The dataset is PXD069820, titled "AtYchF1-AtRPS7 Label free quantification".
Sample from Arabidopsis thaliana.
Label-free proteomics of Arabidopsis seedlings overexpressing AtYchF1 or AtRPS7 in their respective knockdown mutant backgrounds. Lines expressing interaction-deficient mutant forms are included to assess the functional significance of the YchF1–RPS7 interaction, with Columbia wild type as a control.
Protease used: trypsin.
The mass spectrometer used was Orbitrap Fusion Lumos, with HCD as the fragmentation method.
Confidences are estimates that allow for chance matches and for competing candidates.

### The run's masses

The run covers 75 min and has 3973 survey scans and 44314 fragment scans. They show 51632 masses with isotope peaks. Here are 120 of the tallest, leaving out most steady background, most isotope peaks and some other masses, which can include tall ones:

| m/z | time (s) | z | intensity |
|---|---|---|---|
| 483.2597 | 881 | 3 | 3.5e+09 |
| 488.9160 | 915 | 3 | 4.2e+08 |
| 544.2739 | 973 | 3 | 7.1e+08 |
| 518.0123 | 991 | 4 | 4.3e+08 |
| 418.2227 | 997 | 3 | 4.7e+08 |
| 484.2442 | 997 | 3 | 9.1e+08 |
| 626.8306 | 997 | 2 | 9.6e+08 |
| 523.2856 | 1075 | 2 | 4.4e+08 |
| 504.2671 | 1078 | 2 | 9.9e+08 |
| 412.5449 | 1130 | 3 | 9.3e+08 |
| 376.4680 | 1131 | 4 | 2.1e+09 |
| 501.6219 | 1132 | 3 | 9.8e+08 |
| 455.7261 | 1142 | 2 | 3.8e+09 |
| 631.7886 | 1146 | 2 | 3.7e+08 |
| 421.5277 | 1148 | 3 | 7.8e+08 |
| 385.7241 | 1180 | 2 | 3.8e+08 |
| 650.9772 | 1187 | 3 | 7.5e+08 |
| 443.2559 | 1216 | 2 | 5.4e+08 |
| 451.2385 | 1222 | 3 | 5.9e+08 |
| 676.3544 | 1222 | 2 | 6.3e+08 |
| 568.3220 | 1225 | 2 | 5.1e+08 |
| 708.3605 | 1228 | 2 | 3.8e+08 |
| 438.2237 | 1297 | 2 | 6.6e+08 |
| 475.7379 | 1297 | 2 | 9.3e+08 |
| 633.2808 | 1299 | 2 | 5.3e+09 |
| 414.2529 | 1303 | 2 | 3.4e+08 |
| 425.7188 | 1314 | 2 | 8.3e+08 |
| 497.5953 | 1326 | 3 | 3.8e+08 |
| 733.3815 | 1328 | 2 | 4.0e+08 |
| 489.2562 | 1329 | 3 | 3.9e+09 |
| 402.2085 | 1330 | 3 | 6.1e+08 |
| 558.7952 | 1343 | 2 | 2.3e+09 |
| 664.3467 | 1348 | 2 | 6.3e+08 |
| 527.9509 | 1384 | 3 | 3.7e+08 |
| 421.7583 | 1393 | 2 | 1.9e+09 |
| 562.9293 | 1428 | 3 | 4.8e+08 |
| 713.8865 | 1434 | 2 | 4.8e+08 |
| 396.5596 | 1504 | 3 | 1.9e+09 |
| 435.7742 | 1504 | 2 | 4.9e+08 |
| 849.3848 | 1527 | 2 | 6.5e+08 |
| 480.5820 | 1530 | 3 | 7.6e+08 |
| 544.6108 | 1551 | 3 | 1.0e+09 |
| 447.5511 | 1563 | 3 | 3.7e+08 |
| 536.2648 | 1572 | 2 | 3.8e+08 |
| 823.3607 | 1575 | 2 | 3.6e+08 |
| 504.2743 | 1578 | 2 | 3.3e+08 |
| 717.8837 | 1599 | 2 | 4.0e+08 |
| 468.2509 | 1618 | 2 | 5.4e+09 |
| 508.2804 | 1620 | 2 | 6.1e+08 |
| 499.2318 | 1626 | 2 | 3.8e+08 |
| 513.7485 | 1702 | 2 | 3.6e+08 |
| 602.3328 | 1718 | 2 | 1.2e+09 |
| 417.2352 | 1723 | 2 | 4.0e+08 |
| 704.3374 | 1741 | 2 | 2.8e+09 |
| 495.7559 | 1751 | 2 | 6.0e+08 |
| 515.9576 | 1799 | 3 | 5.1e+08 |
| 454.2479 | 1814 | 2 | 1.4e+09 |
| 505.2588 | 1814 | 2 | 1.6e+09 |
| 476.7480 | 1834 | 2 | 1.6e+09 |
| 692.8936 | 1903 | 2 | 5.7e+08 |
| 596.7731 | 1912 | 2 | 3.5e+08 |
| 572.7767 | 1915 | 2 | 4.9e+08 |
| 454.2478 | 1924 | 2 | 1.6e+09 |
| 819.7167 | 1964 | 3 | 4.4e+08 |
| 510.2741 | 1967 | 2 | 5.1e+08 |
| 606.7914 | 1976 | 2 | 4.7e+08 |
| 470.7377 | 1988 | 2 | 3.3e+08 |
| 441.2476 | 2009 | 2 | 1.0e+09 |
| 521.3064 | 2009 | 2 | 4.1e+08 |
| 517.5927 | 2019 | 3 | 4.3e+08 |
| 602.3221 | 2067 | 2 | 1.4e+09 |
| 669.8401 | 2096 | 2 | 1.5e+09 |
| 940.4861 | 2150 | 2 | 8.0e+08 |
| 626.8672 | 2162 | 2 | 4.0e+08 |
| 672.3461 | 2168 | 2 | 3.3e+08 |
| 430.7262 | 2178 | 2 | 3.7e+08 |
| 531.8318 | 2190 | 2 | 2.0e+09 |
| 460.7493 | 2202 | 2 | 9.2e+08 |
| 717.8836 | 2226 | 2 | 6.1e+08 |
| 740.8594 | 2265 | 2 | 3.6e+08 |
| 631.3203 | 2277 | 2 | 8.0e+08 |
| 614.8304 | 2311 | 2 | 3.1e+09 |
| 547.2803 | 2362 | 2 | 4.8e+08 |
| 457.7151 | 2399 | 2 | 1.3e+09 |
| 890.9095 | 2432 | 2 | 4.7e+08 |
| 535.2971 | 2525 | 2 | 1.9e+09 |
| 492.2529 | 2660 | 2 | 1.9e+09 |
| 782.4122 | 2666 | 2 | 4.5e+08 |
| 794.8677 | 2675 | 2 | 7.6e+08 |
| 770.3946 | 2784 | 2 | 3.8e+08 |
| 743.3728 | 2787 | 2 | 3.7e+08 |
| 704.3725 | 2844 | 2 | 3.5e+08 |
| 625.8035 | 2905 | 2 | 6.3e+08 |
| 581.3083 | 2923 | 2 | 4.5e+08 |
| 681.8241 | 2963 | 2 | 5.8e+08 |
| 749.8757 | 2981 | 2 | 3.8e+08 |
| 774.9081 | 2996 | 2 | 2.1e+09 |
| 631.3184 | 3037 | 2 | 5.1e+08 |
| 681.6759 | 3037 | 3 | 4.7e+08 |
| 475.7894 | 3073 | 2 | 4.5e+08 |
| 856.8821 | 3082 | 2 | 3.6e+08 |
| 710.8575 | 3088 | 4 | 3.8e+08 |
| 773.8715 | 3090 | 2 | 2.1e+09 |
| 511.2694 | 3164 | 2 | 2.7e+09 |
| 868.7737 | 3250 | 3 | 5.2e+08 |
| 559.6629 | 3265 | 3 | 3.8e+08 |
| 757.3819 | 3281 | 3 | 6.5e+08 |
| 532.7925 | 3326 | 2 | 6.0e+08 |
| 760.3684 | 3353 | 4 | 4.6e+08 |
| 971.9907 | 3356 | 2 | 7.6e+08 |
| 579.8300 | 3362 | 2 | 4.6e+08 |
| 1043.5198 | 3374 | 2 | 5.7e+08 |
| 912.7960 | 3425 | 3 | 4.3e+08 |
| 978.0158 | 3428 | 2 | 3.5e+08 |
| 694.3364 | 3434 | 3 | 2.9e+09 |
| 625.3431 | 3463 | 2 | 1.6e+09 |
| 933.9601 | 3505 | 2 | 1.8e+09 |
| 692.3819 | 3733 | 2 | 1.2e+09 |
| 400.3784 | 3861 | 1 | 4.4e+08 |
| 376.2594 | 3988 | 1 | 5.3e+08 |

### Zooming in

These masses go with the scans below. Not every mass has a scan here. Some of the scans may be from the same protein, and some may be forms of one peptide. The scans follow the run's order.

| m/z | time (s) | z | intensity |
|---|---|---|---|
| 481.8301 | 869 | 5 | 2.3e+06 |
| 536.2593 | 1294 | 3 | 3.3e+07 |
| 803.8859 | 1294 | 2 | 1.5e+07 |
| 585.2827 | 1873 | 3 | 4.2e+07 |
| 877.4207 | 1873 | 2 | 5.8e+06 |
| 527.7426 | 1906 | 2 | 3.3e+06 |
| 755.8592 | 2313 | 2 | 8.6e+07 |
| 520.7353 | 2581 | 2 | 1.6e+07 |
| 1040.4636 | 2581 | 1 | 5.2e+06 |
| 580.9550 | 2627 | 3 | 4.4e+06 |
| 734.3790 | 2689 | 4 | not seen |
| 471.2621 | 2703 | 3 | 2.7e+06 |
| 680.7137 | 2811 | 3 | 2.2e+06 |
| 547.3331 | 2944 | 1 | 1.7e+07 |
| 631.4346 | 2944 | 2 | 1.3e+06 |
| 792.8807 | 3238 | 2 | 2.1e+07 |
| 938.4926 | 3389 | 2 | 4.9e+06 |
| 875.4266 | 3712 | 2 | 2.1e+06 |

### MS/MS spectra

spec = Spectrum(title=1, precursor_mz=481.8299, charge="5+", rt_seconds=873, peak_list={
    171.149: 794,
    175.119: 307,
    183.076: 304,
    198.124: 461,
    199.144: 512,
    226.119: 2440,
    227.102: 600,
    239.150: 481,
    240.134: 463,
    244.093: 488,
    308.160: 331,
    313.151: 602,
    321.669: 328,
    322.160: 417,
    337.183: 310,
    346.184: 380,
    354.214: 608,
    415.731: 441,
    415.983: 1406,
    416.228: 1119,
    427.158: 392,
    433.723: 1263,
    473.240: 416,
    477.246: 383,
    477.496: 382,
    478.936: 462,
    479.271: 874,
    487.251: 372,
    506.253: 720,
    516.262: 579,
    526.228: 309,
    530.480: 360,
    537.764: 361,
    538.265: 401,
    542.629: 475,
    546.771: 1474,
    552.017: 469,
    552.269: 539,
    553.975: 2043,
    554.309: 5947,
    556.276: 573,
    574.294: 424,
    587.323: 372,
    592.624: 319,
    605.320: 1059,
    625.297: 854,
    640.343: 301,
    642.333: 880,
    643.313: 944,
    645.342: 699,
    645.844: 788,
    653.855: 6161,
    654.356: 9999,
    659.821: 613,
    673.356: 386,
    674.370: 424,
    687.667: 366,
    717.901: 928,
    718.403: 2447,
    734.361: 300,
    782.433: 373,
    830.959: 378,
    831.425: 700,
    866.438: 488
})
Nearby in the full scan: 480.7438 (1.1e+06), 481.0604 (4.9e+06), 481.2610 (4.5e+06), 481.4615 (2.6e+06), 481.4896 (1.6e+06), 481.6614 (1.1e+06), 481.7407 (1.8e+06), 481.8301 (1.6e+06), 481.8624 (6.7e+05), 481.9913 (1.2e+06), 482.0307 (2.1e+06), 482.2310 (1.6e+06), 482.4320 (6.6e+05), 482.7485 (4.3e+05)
Peaks accounted for: no assignments
Sequence: no reliable match

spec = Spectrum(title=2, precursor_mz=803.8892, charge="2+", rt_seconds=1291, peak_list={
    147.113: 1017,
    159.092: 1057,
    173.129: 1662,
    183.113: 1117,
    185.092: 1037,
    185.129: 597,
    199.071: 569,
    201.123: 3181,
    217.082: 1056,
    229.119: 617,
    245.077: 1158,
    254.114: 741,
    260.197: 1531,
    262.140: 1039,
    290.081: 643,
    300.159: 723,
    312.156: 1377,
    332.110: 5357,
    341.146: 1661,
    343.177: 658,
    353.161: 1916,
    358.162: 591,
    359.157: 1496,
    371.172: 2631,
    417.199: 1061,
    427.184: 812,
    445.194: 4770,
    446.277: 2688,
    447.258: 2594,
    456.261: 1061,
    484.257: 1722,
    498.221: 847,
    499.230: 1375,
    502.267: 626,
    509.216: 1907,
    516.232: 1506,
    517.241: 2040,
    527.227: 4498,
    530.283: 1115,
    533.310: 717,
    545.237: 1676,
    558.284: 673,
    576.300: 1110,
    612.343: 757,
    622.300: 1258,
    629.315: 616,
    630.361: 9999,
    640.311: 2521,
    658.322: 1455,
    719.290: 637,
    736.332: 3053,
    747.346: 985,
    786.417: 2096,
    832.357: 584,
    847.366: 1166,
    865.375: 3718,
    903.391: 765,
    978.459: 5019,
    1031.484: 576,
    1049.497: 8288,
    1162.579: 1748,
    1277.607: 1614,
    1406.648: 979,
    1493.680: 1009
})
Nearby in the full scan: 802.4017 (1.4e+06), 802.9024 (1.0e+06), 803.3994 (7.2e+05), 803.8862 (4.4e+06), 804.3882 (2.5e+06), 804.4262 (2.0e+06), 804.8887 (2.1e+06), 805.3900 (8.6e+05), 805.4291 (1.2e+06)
Peaks accounted for: 147.113 -> y1+; 262.140 -> y2+; 447.258 -> y4+; 576.300 -> y5+; 736.332 -> y6+; 865.375 -> y7+; 978.459 -> y8+; 1049.497 -> y9+; 1162.579 -> y10+; 1277.607 -> y11+; 1406.648 -> y12+; 1493.680 -> y13+; 747.346 -> y13++; 201.123 -> b2+; 445.194 -> b4+; 558.284 -> b5+; 629.315 -> b6+; 1031.484 -> b9+; 847.366 -> y7-H2O+; 183.113 -> b2-H2O+; 312.156 -> b3-H2O+; 427.184 -> b4-H2O+; 173.129 -> a2+; 417.199 -> a4+; 530.283 -> a5+; 185.129 -> internal-IA; 199.071 -> internal-SE-H2O; 217.082 -> internal-SE; 229.119 -> internal-DI; 245.077 -> internal-ED; 290.081 -> internal-EC[+57.0215]; 332.110 -> internal-SED; 358.162 -> internal-EDI
Sequence: ISEDIALEC[+57.0215]EGKDK
Assignment confidence: 99%
Lower-ranked matches: none
Protein: Photosystem I reaction center subunit N, chloroplastic (PSAN, P49107)

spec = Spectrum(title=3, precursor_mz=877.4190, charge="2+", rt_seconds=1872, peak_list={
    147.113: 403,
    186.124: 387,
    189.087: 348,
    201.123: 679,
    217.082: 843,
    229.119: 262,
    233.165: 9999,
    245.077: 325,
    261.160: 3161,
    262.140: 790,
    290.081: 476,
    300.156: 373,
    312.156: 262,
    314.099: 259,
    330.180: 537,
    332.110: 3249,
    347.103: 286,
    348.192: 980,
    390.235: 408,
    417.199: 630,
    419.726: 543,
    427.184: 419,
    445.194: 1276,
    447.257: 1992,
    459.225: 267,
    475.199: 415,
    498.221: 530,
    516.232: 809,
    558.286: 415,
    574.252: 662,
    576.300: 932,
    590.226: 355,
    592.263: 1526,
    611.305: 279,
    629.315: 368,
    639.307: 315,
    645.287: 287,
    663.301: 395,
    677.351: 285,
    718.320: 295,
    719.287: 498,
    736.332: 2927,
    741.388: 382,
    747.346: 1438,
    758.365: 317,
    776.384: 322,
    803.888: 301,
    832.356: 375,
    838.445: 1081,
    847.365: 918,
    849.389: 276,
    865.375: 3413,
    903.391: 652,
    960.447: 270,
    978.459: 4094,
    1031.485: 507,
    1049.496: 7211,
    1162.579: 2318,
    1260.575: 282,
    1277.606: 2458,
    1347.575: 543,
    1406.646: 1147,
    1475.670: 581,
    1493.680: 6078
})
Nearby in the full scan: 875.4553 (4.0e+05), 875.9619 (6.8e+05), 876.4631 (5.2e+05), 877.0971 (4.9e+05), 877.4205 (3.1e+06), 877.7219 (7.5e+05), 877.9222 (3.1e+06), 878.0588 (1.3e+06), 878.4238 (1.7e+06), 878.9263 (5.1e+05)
Compared with scan 2, the neutral mass is about 147.06 Da heavier. Shared peaks include that scan's y7+, y8+, y9+, y10+, y11+, y12+, y13+ and y13++. Shifted by that mass: scan 2's b2+ to 348.192 (b3+ here), b4+ to 592.263 (b5+ here), b6+ to 776.384 (b7+ here).
Peaks accounted for: 147.113 -> y1+; 262.140 -> y2+; 390.235 -> y3+; 447.257 -> y4+; 576.300 -> y5+; 736.332 -> y6+; 865.375 -> y7+; 978.459 -> y8+; 1049.496 -> y9+; 1162.579 -> y10+; 1277.606 -> y11+; 639.307 -> y11++; 1406.646 -> y12+; 1493.680 -> y13+; 747.346 -> y13++; 803.888 -> y14++; 261.160 -> b2+; 348.192 -> b3+; 592.263 -> b5+; 776.384 -> b7+; 558.286 -> y5-H2O+; 718.320 -> y6-H2O+; 847.365 -> y7-H2O+; 960.447 -> y8-H2O+; 1031.485 -> y9-H2O+; 1260.575 -> y11-NH3+; 330.180 -> b3-H2O+; 459.225 -> b4-H2O+; 574.252 -> b5-H2O+; 1475.670 -> b13-NH3+; 233.165 -> a2+; 186.124 -> internal-GK; 189.087 -> internal-SE-CO; 201.123 -> internal-IS; 217.082 -> internal-SE; 229.119 -> internal-DI; 245.077 -> internal-ED; 290.081 -> internal-EC[+57.0215]; 300.156 -> internal-DIA; 314.099 -> internal-SED-H2O; 332.110 -> internal-SED; 347.103 -> internal-C[+57.0215]EG; 445.194 -> internal-ISED; 475.199 -> internal-C[+57.0215]EGK
Sequence: FISEDIALEC[+57.0215]EGKDK
Assignment confidence: 99%
Lower-ranked matches: none
Protein: Photosystem I reaction center subunit N, chloroplastic (PSAN, P49107)

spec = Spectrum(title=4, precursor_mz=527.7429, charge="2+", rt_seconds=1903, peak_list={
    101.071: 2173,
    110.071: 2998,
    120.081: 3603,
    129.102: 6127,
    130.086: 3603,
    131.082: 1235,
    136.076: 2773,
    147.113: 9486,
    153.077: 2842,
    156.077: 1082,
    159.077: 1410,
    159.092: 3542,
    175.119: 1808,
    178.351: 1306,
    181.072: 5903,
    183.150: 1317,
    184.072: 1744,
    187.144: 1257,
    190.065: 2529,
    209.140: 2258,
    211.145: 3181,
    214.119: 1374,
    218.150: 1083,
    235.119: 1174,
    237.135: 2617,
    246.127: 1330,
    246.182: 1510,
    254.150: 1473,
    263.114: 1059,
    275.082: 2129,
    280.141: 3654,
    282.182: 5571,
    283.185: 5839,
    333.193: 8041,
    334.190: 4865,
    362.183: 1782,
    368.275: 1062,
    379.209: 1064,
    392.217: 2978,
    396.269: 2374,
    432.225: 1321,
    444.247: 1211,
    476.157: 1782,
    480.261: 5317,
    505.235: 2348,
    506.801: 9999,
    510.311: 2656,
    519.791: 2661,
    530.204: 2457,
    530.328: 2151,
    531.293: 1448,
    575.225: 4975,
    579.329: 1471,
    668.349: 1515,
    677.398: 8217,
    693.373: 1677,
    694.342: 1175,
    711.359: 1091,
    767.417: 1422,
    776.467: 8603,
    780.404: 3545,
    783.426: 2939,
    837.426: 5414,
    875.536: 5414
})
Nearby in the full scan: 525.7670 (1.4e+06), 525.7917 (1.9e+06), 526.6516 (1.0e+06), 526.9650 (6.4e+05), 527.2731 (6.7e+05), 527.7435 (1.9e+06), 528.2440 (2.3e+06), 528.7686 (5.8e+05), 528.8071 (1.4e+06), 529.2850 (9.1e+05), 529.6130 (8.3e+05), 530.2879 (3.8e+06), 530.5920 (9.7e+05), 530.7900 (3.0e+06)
Peaks accounted for: 147.113 -> y1+; 333.193 -> y2+; 480.261 -> y3+; 579.329 -> y4+; 693.373 -> y5+; 780.404 -> y6+; 837.426 -> y7+; 275.082 -> b2+; 476.157 -> b4+; 575.225 -> b5+; 129.102 -> y1-H2O+; 130.086 -> y1-NH3+; 190.065 -> a1+; 120.081 -> immonium F; 159.092 -> immonium W
Sequence: [+57.0215]-C[+57.0215]GSNVFWK
Assignment confidence: 90%
Lower-ranked matches: none
Protein: Photosystem I reaction center subunit N, chloroplastic (PSAN, P49107)

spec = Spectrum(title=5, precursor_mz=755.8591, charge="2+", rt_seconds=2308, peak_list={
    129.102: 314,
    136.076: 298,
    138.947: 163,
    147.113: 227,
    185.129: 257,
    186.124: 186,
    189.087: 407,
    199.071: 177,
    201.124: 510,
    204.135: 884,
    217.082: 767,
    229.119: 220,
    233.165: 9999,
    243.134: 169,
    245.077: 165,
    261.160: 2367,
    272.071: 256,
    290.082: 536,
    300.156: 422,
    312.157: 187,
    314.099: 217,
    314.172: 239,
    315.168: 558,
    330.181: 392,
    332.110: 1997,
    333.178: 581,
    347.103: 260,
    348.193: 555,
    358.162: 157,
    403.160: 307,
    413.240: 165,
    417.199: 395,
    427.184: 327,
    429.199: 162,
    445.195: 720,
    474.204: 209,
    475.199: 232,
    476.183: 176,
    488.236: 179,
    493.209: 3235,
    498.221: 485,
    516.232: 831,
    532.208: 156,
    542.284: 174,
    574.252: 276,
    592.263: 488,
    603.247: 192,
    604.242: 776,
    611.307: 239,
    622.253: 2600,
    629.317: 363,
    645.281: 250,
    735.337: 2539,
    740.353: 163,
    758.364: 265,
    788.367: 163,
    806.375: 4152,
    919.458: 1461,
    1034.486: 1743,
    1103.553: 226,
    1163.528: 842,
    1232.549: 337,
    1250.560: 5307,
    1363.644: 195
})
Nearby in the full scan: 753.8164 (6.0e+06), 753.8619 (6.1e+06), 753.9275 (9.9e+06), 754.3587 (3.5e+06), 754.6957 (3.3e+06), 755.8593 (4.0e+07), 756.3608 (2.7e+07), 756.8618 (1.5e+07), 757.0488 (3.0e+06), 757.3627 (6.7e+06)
Against scan 3, this peptide measures about 243.12 Da lighter. The peaks in common include scan 3's b2+, b3+, b5+ and y1+. Moved by the same mass: scan 3's y4+ to 204.135 (y2+ here), y5+ to 333.178 (y3+ here), y6+ to 493.209 (y4+ here), y7+ to 622.253 (y5+ here), y8+ to 735.337 (y6+ here).
Peaks accounted for: 147.113 -> y1+; 204.135 -> y2+; 333.178 -> y3+; 493.209 -> y4+; 622.253 -> y5+; 735.337 -> y6+; 806.375 -> y7+; 919.458 -> y8+; 1034.486 -> y9+; 1163.528 -> y10+; 1250.560 -> y11+; 1363.644 -> y12+; 261.160 -> b2+; 348.193 -> b3+; 592.263 -> b5+; 129.102 -> y1-H2O+; 186.124 -> y2-H2O+; 315.168 -> y3-H2O+; 475.199 -> y4-H2O+; 476.183 -> y4-NH3+; 604.242 -> y5-H2O+; 788.367 -> y7-H2O+; 1232.549 -> y11-H2O+; 330.181 -> b3-H2O+; 574.252 -> b5-H2O+; 233.165 -> a2+; 185.129 -> internal-IA; 189.087 -> internal-SE-CO; 199.071 -> internal-SE-H2O; 201.124 -> internal-IS; 217.082 -> internal-SE; 229.119 -> internal-DI; 243.134 -> internal-LE; 245.077 -> internal-ED; 272.071 -> internal-EC[+57.0215]-H2O; 290.082 -> internal-EC[+57.0215]; 300.156 -> internal-DIA; 314.099 -> internal-SED-H2O; 314.172 -> internal-ALE; 332.110 -> internal-SED; 347.103 -> internal-C[+57.0215]EG; 358.162 -> internal-EDI; 413.240 -> internal-DIAL; 429.199 -> internal-EDIA; 445.195 -> internal-ISED; 474.204 -> internal-ALEC[+57.0215]; 532.208 -> internal-LEC[+57.0215]E
Sequence: FISEDIALEC[+57.0215]EGK
Assignment confidence: 99%
Lower-ranked matches: none
Protein: Photosystem I reaction center subunit N, chloroplastic (PSAN, P49107)

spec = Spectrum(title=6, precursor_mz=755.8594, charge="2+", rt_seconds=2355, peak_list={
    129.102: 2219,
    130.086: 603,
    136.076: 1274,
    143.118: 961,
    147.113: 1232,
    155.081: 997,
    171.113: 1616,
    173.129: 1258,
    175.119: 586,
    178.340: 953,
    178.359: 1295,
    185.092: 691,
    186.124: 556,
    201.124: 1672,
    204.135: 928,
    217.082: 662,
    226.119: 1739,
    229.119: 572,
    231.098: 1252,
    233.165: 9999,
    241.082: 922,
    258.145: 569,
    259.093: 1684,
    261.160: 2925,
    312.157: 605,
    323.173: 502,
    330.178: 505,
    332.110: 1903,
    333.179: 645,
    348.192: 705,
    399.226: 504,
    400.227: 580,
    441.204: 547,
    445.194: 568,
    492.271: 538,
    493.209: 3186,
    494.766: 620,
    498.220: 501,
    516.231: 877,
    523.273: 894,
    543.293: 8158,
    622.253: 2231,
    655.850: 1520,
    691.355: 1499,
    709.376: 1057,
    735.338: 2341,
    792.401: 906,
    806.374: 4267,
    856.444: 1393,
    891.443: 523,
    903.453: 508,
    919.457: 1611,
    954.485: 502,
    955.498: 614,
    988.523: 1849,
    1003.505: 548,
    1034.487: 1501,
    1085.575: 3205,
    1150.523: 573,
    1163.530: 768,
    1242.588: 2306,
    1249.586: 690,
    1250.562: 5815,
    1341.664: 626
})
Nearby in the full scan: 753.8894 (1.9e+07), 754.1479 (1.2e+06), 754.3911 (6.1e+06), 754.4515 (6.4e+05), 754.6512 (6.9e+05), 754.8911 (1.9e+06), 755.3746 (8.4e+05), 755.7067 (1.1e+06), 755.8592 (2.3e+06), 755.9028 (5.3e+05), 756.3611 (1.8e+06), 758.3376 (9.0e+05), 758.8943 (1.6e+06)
The same precursor as scan 5. Recurring here: that scan's y4+, y5+, y6+, y7+, y8+, y9+, y10+ and y11+.
Peaks accounted for: 147.113 -> y1+; 204.135 -> y2+; 333.179 -> y3+; 493.209 -> y4+; 622.253 -> y5+; 735.338 -> y6+; 806.374 -> y7+; 919.457 -> y8+; 1034.487 -> y9+; 1163.530 -> y10+; 1250.562 -> y11+; 261.160 -> b2+; 348.192 -> b3+; 129.102 -> y1-H2O+; 130.086 -> y1-NH3+; 186.124 -> y2-H2O+; 330.178 -> b3-H2O+; 233.165 -> a2+; 173.129 -> internal-IS-CO; 201.124 -> internal-IS; 217.082 -> internal-SE; 229.119 -> internal-DI; 332.110 -> internal-SED; 445.194 -> internal-ISED
Sequence: FISEDIALEC[+57.0215]EGK
Assignment confidence: 99%
Lower-ranked matches: none
Protein: Photosystem I reaction center subunit N, chloroplastic (PSAN, P49107)

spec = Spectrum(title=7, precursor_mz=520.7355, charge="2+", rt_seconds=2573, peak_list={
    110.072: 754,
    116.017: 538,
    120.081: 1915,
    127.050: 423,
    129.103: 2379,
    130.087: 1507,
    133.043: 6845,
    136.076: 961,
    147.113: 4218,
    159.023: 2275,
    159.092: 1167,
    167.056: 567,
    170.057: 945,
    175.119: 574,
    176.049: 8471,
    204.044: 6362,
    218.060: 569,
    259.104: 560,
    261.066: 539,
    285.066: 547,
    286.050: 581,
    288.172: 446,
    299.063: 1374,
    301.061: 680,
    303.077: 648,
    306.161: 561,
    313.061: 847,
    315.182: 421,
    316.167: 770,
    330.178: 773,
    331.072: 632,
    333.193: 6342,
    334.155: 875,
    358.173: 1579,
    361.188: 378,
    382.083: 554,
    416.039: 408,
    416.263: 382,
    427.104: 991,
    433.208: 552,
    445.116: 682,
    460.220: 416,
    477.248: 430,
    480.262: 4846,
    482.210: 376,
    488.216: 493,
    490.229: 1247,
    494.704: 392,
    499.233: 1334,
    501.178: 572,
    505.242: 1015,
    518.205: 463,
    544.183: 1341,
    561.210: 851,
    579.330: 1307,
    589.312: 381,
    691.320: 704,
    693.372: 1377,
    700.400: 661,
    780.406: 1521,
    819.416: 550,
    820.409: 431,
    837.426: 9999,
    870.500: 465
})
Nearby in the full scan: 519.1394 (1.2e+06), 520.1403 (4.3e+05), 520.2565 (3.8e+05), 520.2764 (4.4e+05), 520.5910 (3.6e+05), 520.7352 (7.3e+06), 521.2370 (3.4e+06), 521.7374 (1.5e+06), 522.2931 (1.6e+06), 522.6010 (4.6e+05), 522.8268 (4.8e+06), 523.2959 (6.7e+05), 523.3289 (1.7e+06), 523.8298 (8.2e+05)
Against scan 4, this peptide measures about 14.01 Da lighter. Recurring here: that scan's y1+, y2+, y3+, y4+, y5+, y6+ and y7+. Shifted by that mass: scan 4's b2+ to 261.066, b5+ to 561.210.
Peaks accounted for: 147.113 -> y1+; 333.193 -> y2+; 480.262 -> y3+; 579.330 -> y4+; 693.372 -> y5+; 780.406 -> y6+; 837.426 -> y7+; 204.044 -> b1+; 261.066 -> b2+; 561.210 -> b5+; 129.103 -> y1-H2O+; 130.087 -> y1-NH3+; 315.182 -> y2-H2O+; 316.167 -> y2-NH3+; 819.416 -> y7-H2O+; 445.116 -> b4-NH3+; 544.183 -> b5-NH3+; 176.049 -> a1+; 259.104 -> internal-GSN; 306.161 -> internal-FW-CO; 334.155 -> internal-FW; 358.173 -> internal-GSNV; 361.188 -> internal-NVF; 120.081 -> immonium F; 133.043 -> immonium C(cam); 159.092 -> immonium W
Sequence: [+43.0058]-C[+57.0215]GSNVFWK
Assignment confidence: 90%
Lower-ranked matches: none
Protein: Photosystem I reaction center subunit N, chloroplastic (PSAN, P49107)

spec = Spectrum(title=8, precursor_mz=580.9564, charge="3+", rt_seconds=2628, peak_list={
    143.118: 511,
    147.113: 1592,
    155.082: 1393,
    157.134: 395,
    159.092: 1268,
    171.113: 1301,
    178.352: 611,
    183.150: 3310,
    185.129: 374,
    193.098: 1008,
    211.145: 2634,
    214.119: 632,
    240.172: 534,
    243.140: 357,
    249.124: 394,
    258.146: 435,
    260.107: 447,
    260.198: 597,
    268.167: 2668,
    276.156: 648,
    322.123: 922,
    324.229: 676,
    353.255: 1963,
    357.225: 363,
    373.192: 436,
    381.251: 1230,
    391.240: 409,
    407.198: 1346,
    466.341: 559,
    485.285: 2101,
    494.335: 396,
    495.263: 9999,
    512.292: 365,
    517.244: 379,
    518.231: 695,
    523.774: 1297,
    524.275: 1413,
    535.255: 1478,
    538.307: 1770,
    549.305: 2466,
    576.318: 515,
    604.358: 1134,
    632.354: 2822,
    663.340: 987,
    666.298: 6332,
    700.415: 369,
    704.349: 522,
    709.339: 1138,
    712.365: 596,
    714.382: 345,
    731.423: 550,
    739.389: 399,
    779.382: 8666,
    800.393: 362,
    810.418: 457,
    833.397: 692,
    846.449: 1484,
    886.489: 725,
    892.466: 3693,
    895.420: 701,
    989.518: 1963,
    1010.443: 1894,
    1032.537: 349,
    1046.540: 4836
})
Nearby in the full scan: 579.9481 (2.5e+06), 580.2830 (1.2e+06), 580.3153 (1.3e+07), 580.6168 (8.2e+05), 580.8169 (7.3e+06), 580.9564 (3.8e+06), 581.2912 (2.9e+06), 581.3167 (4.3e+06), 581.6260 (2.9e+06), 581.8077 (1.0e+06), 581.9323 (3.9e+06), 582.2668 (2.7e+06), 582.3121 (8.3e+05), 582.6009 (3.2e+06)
Peaks accounted for: 147.113 -> y1+; 549.305 -> y5+; 709.339 -> y6+; 895.420 -> y7+; 1010.443 -> y8+; 357.225 -> b3+; 485.285 -> b4+; 632.354 -> b5+; 731.423 -> b6+; 846.449 -> b7+; 1032.537 -> b8+; 604.358 -> a5+; 159.092 -> immonium W
Sequence: RTVQFVDWC[+57.0215]PTGFK
Assignment confidence: 99%
Lower-ranked matches: none
Protein: Tubulin alpha-5 chain (TUBA5, B9DHQ0)
Probable second peptide in the scan: IGPLLMQMEK/2 at m/z 580.32, with 171.113 -> b2+; 268.167 -> b3+; 276.156 -> y2+; 381.251 -> b4+; 407.198 -> y3+; 494.335 -> b5+; 535.255 -> y4+; 666.298 -> y5+; 779.382 -> y6+; 892.466 -> y7+; 989.518 -> y8+; 1046.540 -> y9+

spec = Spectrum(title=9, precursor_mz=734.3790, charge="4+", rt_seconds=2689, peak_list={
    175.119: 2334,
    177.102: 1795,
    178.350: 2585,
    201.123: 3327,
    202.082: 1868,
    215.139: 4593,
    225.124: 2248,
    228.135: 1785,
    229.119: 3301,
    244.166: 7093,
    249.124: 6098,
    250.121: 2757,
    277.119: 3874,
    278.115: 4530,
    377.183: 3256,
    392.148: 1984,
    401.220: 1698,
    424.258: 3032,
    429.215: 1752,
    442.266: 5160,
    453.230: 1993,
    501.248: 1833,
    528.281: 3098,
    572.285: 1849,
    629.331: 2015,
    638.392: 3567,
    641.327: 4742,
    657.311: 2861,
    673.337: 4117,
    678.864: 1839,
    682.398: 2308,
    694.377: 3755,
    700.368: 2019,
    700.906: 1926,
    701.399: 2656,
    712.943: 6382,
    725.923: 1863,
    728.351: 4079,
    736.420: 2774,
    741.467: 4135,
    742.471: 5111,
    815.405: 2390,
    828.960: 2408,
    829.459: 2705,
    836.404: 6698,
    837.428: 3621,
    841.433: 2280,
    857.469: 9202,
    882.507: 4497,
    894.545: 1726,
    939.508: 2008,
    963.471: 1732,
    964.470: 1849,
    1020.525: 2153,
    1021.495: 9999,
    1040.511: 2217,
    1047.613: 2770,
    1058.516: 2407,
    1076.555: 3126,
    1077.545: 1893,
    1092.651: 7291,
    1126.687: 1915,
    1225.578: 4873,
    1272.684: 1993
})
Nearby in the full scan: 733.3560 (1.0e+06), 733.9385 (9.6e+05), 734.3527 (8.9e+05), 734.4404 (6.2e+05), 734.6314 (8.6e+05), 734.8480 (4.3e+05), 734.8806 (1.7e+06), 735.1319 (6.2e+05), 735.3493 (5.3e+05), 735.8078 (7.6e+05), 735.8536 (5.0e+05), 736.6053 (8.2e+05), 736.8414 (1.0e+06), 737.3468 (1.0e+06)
Peaks accounted for: 244.166 -> y2+; 442.266 -> y4+; 638.392 -> y6+; 700.906 -> y13++; 736.420 -> y14++; 828.960 -> y17++; 857.469 -> y18++; 453.230 -> b4+; 694.377 -> b6+; 429.215 -> b7++; 1058.516 -> b9+; 424.258 -> y4-H2O+; 1040.511 -> b9-H2O+; 278.115 -> internal-YGG; 829.459 -> y17++ M+1
Sequence: LMHALQYNSYGGGAAGLEHVQVPVPTPK
Assignment confidence: 90%
Lower-ranked matches: none
Protein: Chloroplast envelope quinone oxidoreductase homolog (CEQORH, Q9SV68)

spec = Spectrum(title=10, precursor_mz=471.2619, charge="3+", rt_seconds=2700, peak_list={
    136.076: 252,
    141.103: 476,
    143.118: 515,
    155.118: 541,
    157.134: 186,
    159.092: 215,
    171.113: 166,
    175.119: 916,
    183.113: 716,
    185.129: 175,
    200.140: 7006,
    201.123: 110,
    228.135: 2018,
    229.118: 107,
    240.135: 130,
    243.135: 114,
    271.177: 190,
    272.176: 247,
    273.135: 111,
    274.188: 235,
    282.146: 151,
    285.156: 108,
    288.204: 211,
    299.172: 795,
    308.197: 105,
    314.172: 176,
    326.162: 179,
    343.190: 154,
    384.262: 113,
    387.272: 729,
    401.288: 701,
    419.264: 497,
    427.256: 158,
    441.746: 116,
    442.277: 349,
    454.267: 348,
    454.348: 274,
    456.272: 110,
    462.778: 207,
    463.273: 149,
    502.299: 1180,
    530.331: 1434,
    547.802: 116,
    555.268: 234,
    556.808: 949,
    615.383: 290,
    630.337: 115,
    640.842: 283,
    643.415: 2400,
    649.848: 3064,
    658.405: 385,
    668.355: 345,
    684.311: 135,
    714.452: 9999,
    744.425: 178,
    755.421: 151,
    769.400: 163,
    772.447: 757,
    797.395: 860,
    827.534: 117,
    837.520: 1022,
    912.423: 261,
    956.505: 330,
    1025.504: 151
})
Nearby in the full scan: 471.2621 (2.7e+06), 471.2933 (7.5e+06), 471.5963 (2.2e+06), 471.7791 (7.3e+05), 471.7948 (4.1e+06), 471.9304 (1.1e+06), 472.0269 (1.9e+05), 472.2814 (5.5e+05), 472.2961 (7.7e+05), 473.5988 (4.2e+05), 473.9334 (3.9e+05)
Peaks accounted for: 175.119 -> y1+; 274.188 -> y2+; 387.272 -> y3+; 502.299 -> y4+; 615.383 -> y5+; 308.197 -> y5++; 744.425 -> y6+; 956.505 -> y8+; 556.808 -> y9++; 649.848 -> y10++; 456.272 -> b3+; 668.355 -> b5+; 797.395 -> b6+; 1025.504 -> b8+; 547.802 -> y9-H2O++; 640.842 -> y10-H2O++; 272.176 -> a2+; 769.400 -> a6+; 555.268 -> internal-WRPD; 159.092 -> immonium W
Sequence: LWRPDELDLVR
Assignment confidence: 99%
Lower-ranked matches: none
Protein: WD repeat-containing protein VIP3 (VIP3, Q9SZQ5)
Probable second peptide in the scan: NIAIELLR/2 at m/z 471.29, with 228.135 -> b2+; 288.204 -> y2+; 299.172 -> b3+; 401.288 -> y3+; 530.331 -> y4+; 643.415 -> y5+; 714.452 -> y6+; 827.534 -> y7+

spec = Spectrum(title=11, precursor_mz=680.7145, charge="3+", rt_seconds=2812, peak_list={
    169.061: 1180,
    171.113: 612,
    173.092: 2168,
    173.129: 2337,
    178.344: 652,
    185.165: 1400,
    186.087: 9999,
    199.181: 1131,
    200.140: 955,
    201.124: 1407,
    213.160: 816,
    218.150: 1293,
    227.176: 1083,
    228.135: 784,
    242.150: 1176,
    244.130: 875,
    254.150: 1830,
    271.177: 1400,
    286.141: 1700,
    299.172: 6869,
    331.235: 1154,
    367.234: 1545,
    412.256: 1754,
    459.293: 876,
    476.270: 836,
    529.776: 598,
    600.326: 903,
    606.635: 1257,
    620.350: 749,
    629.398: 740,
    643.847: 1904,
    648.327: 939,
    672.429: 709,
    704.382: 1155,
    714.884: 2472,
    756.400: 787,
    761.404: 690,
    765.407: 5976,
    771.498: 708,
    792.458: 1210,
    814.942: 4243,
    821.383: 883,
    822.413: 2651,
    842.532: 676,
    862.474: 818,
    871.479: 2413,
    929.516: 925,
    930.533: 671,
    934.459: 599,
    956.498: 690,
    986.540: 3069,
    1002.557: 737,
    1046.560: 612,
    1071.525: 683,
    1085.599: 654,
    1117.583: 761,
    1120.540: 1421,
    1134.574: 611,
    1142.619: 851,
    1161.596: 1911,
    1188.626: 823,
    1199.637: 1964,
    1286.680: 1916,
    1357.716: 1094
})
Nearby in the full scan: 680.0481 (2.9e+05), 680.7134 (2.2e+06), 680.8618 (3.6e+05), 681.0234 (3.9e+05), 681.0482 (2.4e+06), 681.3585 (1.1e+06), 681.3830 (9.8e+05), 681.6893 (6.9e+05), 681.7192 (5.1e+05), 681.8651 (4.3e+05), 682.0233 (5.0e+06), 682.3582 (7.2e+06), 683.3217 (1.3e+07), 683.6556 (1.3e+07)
Peaks accounted for: 218.150 -> y2+; 331.235 -> y3+; 459.293 -> y4+; 629.398 -> y6+; 792.458 -> y7+; 929.516 -> y8+; 986.540 -> y9+; 1085.599 -> y10+; 1142.619 -> y11+; 1199.637 -> y12+; 600.326 -> y12++; 1286.680 -> y13+; 643.847 -> y13++; 1357.716 -> y14+; 714.884 -> y15++; 765.407 -> y16++; 814.942 -> y17++; 871.479 -> y18++; 186.087 -> b2+; 299.172 -> b3+; 412.256 -> b4+; 200.140 -> y2-H2O+; 201.124 -> y2-NH3+; 756.400 -> y16-H2O++; 862.474 -> y18-H2O++; 169.061 -> b2-NH3+; 271.177 -> a3+; 171.113 -> internal-AV; 173.092 -> internal-TA; 185.165 -> internal-LV-CO; 199.181 -> internal-IL-CO; 213.160 -> internal-LV; 227.176 -> internal-IL; 228.135 -> internal-NI; 242.150 -> internal-QL; 244.130 -> internal-TAA
Sequence: ANILVTAASGGVGHYAVQLAK
Assignment confidence: 99%
Lower-ranked matches: none
Protein: Chloroplast envelope quinone oxidoreductase homolog (CEQORH, Q9SV68)

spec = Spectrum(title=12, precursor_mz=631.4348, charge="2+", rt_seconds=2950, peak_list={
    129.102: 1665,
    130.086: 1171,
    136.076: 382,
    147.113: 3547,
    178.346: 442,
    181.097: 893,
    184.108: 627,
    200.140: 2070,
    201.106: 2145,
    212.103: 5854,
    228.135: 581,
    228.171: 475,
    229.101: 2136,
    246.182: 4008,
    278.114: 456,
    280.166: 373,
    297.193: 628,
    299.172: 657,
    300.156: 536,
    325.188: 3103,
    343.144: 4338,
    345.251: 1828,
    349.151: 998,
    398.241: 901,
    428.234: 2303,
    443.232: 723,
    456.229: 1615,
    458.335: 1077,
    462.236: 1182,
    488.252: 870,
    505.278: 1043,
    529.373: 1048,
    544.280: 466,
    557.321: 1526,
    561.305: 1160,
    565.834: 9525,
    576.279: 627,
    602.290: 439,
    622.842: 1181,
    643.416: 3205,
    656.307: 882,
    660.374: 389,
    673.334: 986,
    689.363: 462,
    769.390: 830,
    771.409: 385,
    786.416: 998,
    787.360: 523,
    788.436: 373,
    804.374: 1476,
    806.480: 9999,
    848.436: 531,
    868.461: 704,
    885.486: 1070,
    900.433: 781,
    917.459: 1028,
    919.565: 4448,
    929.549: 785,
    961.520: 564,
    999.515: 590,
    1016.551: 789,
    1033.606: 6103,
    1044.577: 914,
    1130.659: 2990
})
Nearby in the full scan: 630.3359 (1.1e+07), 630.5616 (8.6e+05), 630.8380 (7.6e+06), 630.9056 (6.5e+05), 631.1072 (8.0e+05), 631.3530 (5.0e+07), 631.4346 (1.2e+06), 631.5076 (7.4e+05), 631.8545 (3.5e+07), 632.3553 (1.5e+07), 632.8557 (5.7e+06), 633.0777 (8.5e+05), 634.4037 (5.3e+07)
Peaks accounted for: no assignments
Sequence: no reliable match
Seems to contain ions of: MPNIYNALVVK/2 at m/z 631.35, with 147.113 -> y1+; 229.101 -> b2+; 246.182 -> y2+; 343.144 -> b3+; 345.251 -> y3+; 456.229 -> b4+; 458.335 -> y4+; 529.373 -> y5+; 643.416 -> y6+; 804.374 -> b7+; 806.480 -> y7+; 917.459 -> b8+; 919.565 -> y8+; 1033.606 -> y9+; 1130.659 -> y10+

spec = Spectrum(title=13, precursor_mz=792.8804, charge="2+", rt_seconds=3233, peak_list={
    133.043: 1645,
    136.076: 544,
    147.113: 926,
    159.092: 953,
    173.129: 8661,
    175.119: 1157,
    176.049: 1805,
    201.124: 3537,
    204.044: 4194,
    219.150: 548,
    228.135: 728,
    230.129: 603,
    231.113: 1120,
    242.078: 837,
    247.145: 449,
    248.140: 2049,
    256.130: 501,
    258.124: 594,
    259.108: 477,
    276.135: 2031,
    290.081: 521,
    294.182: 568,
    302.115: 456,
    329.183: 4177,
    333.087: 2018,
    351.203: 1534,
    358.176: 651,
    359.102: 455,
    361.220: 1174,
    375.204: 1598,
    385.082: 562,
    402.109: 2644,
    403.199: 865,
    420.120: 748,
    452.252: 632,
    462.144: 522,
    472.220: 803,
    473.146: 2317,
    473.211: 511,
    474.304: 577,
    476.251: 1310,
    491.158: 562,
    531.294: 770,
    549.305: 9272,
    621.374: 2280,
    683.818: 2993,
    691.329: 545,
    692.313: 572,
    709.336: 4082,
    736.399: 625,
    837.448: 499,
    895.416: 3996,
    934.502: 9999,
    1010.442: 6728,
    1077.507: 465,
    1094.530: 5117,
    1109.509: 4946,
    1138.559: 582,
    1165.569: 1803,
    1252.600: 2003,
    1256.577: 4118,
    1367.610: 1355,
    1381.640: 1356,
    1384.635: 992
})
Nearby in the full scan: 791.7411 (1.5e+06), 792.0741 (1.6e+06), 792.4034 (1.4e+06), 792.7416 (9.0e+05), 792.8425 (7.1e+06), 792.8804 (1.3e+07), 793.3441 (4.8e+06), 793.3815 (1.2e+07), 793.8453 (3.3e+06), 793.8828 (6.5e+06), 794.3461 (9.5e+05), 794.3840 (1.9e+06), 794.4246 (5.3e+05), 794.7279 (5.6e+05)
Against scan 8, the neutral mass is about 156.10 Da lighter. Shared peaks include scan 8's y1+, y5+, y6+, y7+ and y8+. Moved by the same mass: that scan's b3+ to 201.124 (b2+ here), b4+ to 329.183 (b3+ here), b5+ to 476.251 (b4+ here).
Peaks accounted for: 147.113 -> y1+; 294.182 -> y2+; 351.203 -> y3+; 452.252 -> y4+; 549.305 -> y5+; 709.336 -> y6+; 895.416 -> y7+; 1010.442 -> y8+; 1109.509 -> y9+; 1256.577 -> y10+; 1384.635 -> y11+; 201.124 -> b2+; 329.183 -> b3+; 476.251 -> b4+; 531.294 -> y5-H2O+; 691.329 -> y6-H2O+; 692.313 -> y6-NH3+; 1367.610 -> y11-NH3+; 683.818 -> y11-H2O++; 173.129 -> a2+; 219.150 -> internal-FV-CO; 228.135 -> internal-VQ; 247.145 -> internal-FV; 248.140 -> internal-QF-CO; 256.130 -> internal-PTG; 276.135 -> internal-QF; 302.115 -> internal-DW; 375.204 -> internal-VQF; 403.199 -> internal-PTGF; 462.144 -> internal-DWC[+57.0215]; 133.043 -> immonium C(cam); 159.092 -> immonium W
Sequence: TVQFVDWC[+57.0215]PTGFK
Assignment confidence: 99%
Lower-ranked matches: none
Protein: Tubulin alpha-5 chain (TUBA5, B9DHQ0)

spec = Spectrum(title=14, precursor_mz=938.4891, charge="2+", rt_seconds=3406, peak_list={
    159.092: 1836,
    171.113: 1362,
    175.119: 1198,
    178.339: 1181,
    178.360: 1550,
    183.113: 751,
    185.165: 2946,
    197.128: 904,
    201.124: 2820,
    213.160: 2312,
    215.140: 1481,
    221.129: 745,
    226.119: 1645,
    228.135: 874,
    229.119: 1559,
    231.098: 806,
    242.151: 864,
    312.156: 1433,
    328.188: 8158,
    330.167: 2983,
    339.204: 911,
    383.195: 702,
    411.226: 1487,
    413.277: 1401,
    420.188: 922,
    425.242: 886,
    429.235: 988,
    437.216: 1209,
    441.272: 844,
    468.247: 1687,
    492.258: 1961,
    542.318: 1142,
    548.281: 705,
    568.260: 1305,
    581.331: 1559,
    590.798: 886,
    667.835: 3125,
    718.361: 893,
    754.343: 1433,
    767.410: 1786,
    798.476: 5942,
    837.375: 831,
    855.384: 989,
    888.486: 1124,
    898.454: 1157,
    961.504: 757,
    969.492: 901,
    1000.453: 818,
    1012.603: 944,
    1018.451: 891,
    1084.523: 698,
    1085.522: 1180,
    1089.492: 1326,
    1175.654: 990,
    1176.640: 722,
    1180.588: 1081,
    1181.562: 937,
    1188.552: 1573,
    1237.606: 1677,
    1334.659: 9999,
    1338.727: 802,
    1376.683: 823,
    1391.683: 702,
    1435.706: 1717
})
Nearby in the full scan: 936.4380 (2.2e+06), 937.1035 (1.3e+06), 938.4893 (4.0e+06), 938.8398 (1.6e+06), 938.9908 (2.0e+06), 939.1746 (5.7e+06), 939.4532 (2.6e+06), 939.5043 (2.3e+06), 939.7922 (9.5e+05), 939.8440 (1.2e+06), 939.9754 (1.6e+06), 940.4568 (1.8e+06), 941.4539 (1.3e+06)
Peaks accounted for: 581.331 -> y5+; 767.410 -> y6+; 898.454 -> y7+; 969.492 -> y8+; 1180.588 -> y10+; 590.798 -> y10++; 1237.606 -> y11+; 1334.659 -> y12+; 667.835 -> y12++; 1435.706 -> y13+; 718.361 -> y13++; 213.160 -> b2+; 328.188 -> b3+; 441.272 -> b4+; 542.318 -> b5+; 961.504 -> b10-NH3+; 185.165 -> a2+; 413.277 -> a4+; 171.113 -> internal-AV; 197.128 -> internal-IT-H2O; 201.124 -> internal-ID-CO; 215.140 -> internal-IT; 229.119 -> internal-ID; 312.156 -> internal-DIT-H2O; 330.167 -> internal-DIT; 437.216 -> internal-PGPNA; 568.260 -> internal-PGPNAM; 159.092 -> immonium W
Sequence: VIDITPGPNAMWTYAVK
Assignment confidence: 99%
Lower-ranked matches: none
Protein: Chloroplast envelope quinone oxidoreductase homolog (CEQORH, Q9SV68)

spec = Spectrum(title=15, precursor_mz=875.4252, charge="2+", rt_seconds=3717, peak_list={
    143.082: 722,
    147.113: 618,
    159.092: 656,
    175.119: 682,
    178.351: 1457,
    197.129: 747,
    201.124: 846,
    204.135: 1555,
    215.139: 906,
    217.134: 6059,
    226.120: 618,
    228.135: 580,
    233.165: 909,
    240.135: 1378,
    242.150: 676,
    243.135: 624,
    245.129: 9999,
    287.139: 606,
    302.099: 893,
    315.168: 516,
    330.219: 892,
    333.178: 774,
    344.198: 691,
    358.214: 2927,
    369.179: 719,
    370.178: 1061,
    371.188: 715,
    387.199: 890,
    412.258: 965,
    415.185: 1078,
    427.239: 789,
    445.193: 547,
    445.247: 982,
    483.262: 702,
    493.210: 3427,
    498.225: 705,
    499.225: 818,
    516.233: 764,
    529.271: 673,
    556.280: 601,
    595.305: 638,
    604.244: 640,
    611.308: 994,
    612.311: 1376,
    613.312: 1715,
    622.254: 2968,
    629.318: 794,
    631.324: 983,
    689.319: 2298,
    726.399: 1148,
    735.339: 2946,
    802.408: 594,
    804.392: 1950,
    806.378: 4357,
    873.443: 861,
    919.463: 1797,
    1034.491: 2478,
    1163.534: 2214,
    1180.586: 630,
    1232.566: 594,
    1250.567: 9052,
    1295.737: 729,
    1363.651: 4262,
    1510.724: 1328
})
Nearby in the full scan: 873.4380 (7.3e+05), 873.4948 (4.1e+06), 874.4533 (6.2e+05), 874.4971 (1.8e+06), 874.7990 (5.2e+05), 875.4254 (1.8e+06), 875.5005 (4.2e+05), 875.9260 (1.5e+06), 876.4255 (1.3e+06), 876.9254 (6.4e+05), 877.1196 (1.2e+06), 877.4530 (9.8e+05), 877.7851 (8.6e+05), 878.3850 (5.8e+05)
Compared with scan 6, the neutral mass is about 239.13 Da heavier. Shared peaks include that scan's y4+, y5+, y6+, y7+, y8+, y9+, y10+ and y11+.
Peaks accounted for: 147.113 -> y1+; 204.135 -> y2+; 333.178 -> y3+; 493.210 -> y4+; 622.254 -> y5+; 735.339 -> y6+; 806.378 -> y7+; 919.463 -> y8+; 1034.491 -> y9+; 1163.534 -> y10+; 1250.567 -> y11+; 1363.651 -> y12+; 1510.724 -> y13+; 804.392 -> y14++; 143.082 -> b1+; 240.135 -> b2+; 315.168 -> y3-H2O+; 604.244 -> y5-H2O+; 1232.566 -> y11-H2O+; 201.124 -> internal-IS; 215.139 -> internal-LE-CO; 217.134 -> internal-PF-CO; 243.135 -> internal-LE; 245.129 -> internal-PF; 358.214 -> internal-PFI; 445.193 -> internal-ISED; 445.247 -> internal-PFIS; 689.319 -> internal-PFISED
Sequence: [+43.0058]-VPFISEDIALEC[+57.0215]EGK
Assignment confidence: 75%
Lower-ranked matches: none
Protein: Photosystem I reaction center subunit N, chloroplastic (PSAN, P49107), if the peptide is right

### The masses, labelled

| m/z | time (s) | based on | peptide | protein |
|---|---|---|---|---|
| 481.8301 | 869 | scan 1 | unlabelled | - |
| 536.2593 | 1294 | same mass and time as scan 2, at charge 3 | ISEDIALEC[+57.0215]EGKDK | PSAN |
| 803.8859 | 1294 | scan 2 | ISEDIALEC[+57.0215]EGKDK | PSAN |
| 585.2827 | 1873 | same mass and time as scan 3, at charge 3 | FISEDIALEC[+57.0215]EGKDK | PSAN |
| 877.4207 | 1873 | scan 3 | FISEDIALEC[+57.0215]EGKDK | PSAN |
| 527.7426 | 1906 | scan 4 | [+57.0215]-C[+57.0215]GSNVFWK | PSAN |
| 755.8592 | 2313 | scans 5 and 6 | FISEDIALEC[+57.0215]EGK | PSAN |
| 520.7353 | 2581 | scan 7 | [+43.0058]-C[+57.0215]GSNVFWK | PSAN |
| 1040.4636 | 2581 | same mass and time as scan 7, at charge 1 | [+43.0058]-C[+57.0215]GSNVFWK | PSAN |
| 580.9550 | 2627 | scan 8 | RTVQFVDWC[+57.0215]PTGFK | TUBA5 |
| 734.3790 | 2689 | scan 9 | LMHALQYNSYGGGAAGLEHVQVPVPTPK | CEQORH |
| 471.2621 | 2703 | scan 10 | LWRPDELDLVR | VIP3 |
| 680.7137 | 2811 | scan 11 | ANILVTAASGGVGHYAVQLAK | CEQORH |
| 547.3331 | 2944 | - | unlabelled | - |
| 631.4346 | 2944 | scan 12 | unlabelled | - |
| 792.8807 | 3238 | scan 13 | TVQFVDWC[+57.0215]PTGFK | TUBA5 |
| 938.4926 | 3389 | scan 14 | VIDITPGPNAMWTYAVK | CEQORH |
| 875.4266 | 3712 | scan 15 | [+43.0058]-VPFISEDIALEC[+57.0215]EGK (uncertain) | PSAN, if the peptide is right |

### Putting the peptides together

- Scans 2, 3, 4, 5, 6 and 7: 4 peptides of Photosystem I reaction center subunit N, chloroplastic (PSAN, P49107). These scans cover residues 146-160 and 163-170 of its 171 residues. Scan 15 may belong here too.
- Scans 8 and 13: 2 peptides of Tubulin alpha-5 chain (TUBA5, B9DHQ0). These scans cover residues 339-352 of its 450 residues.
- Scans 9, 11 and 14: 3 peptides of Chloroplast envelope quinone oxidoreductase homolog (CEQORH, Q9SV68). These scans cover residues 5-32, 157-177 and 247-263 of its 329 residues.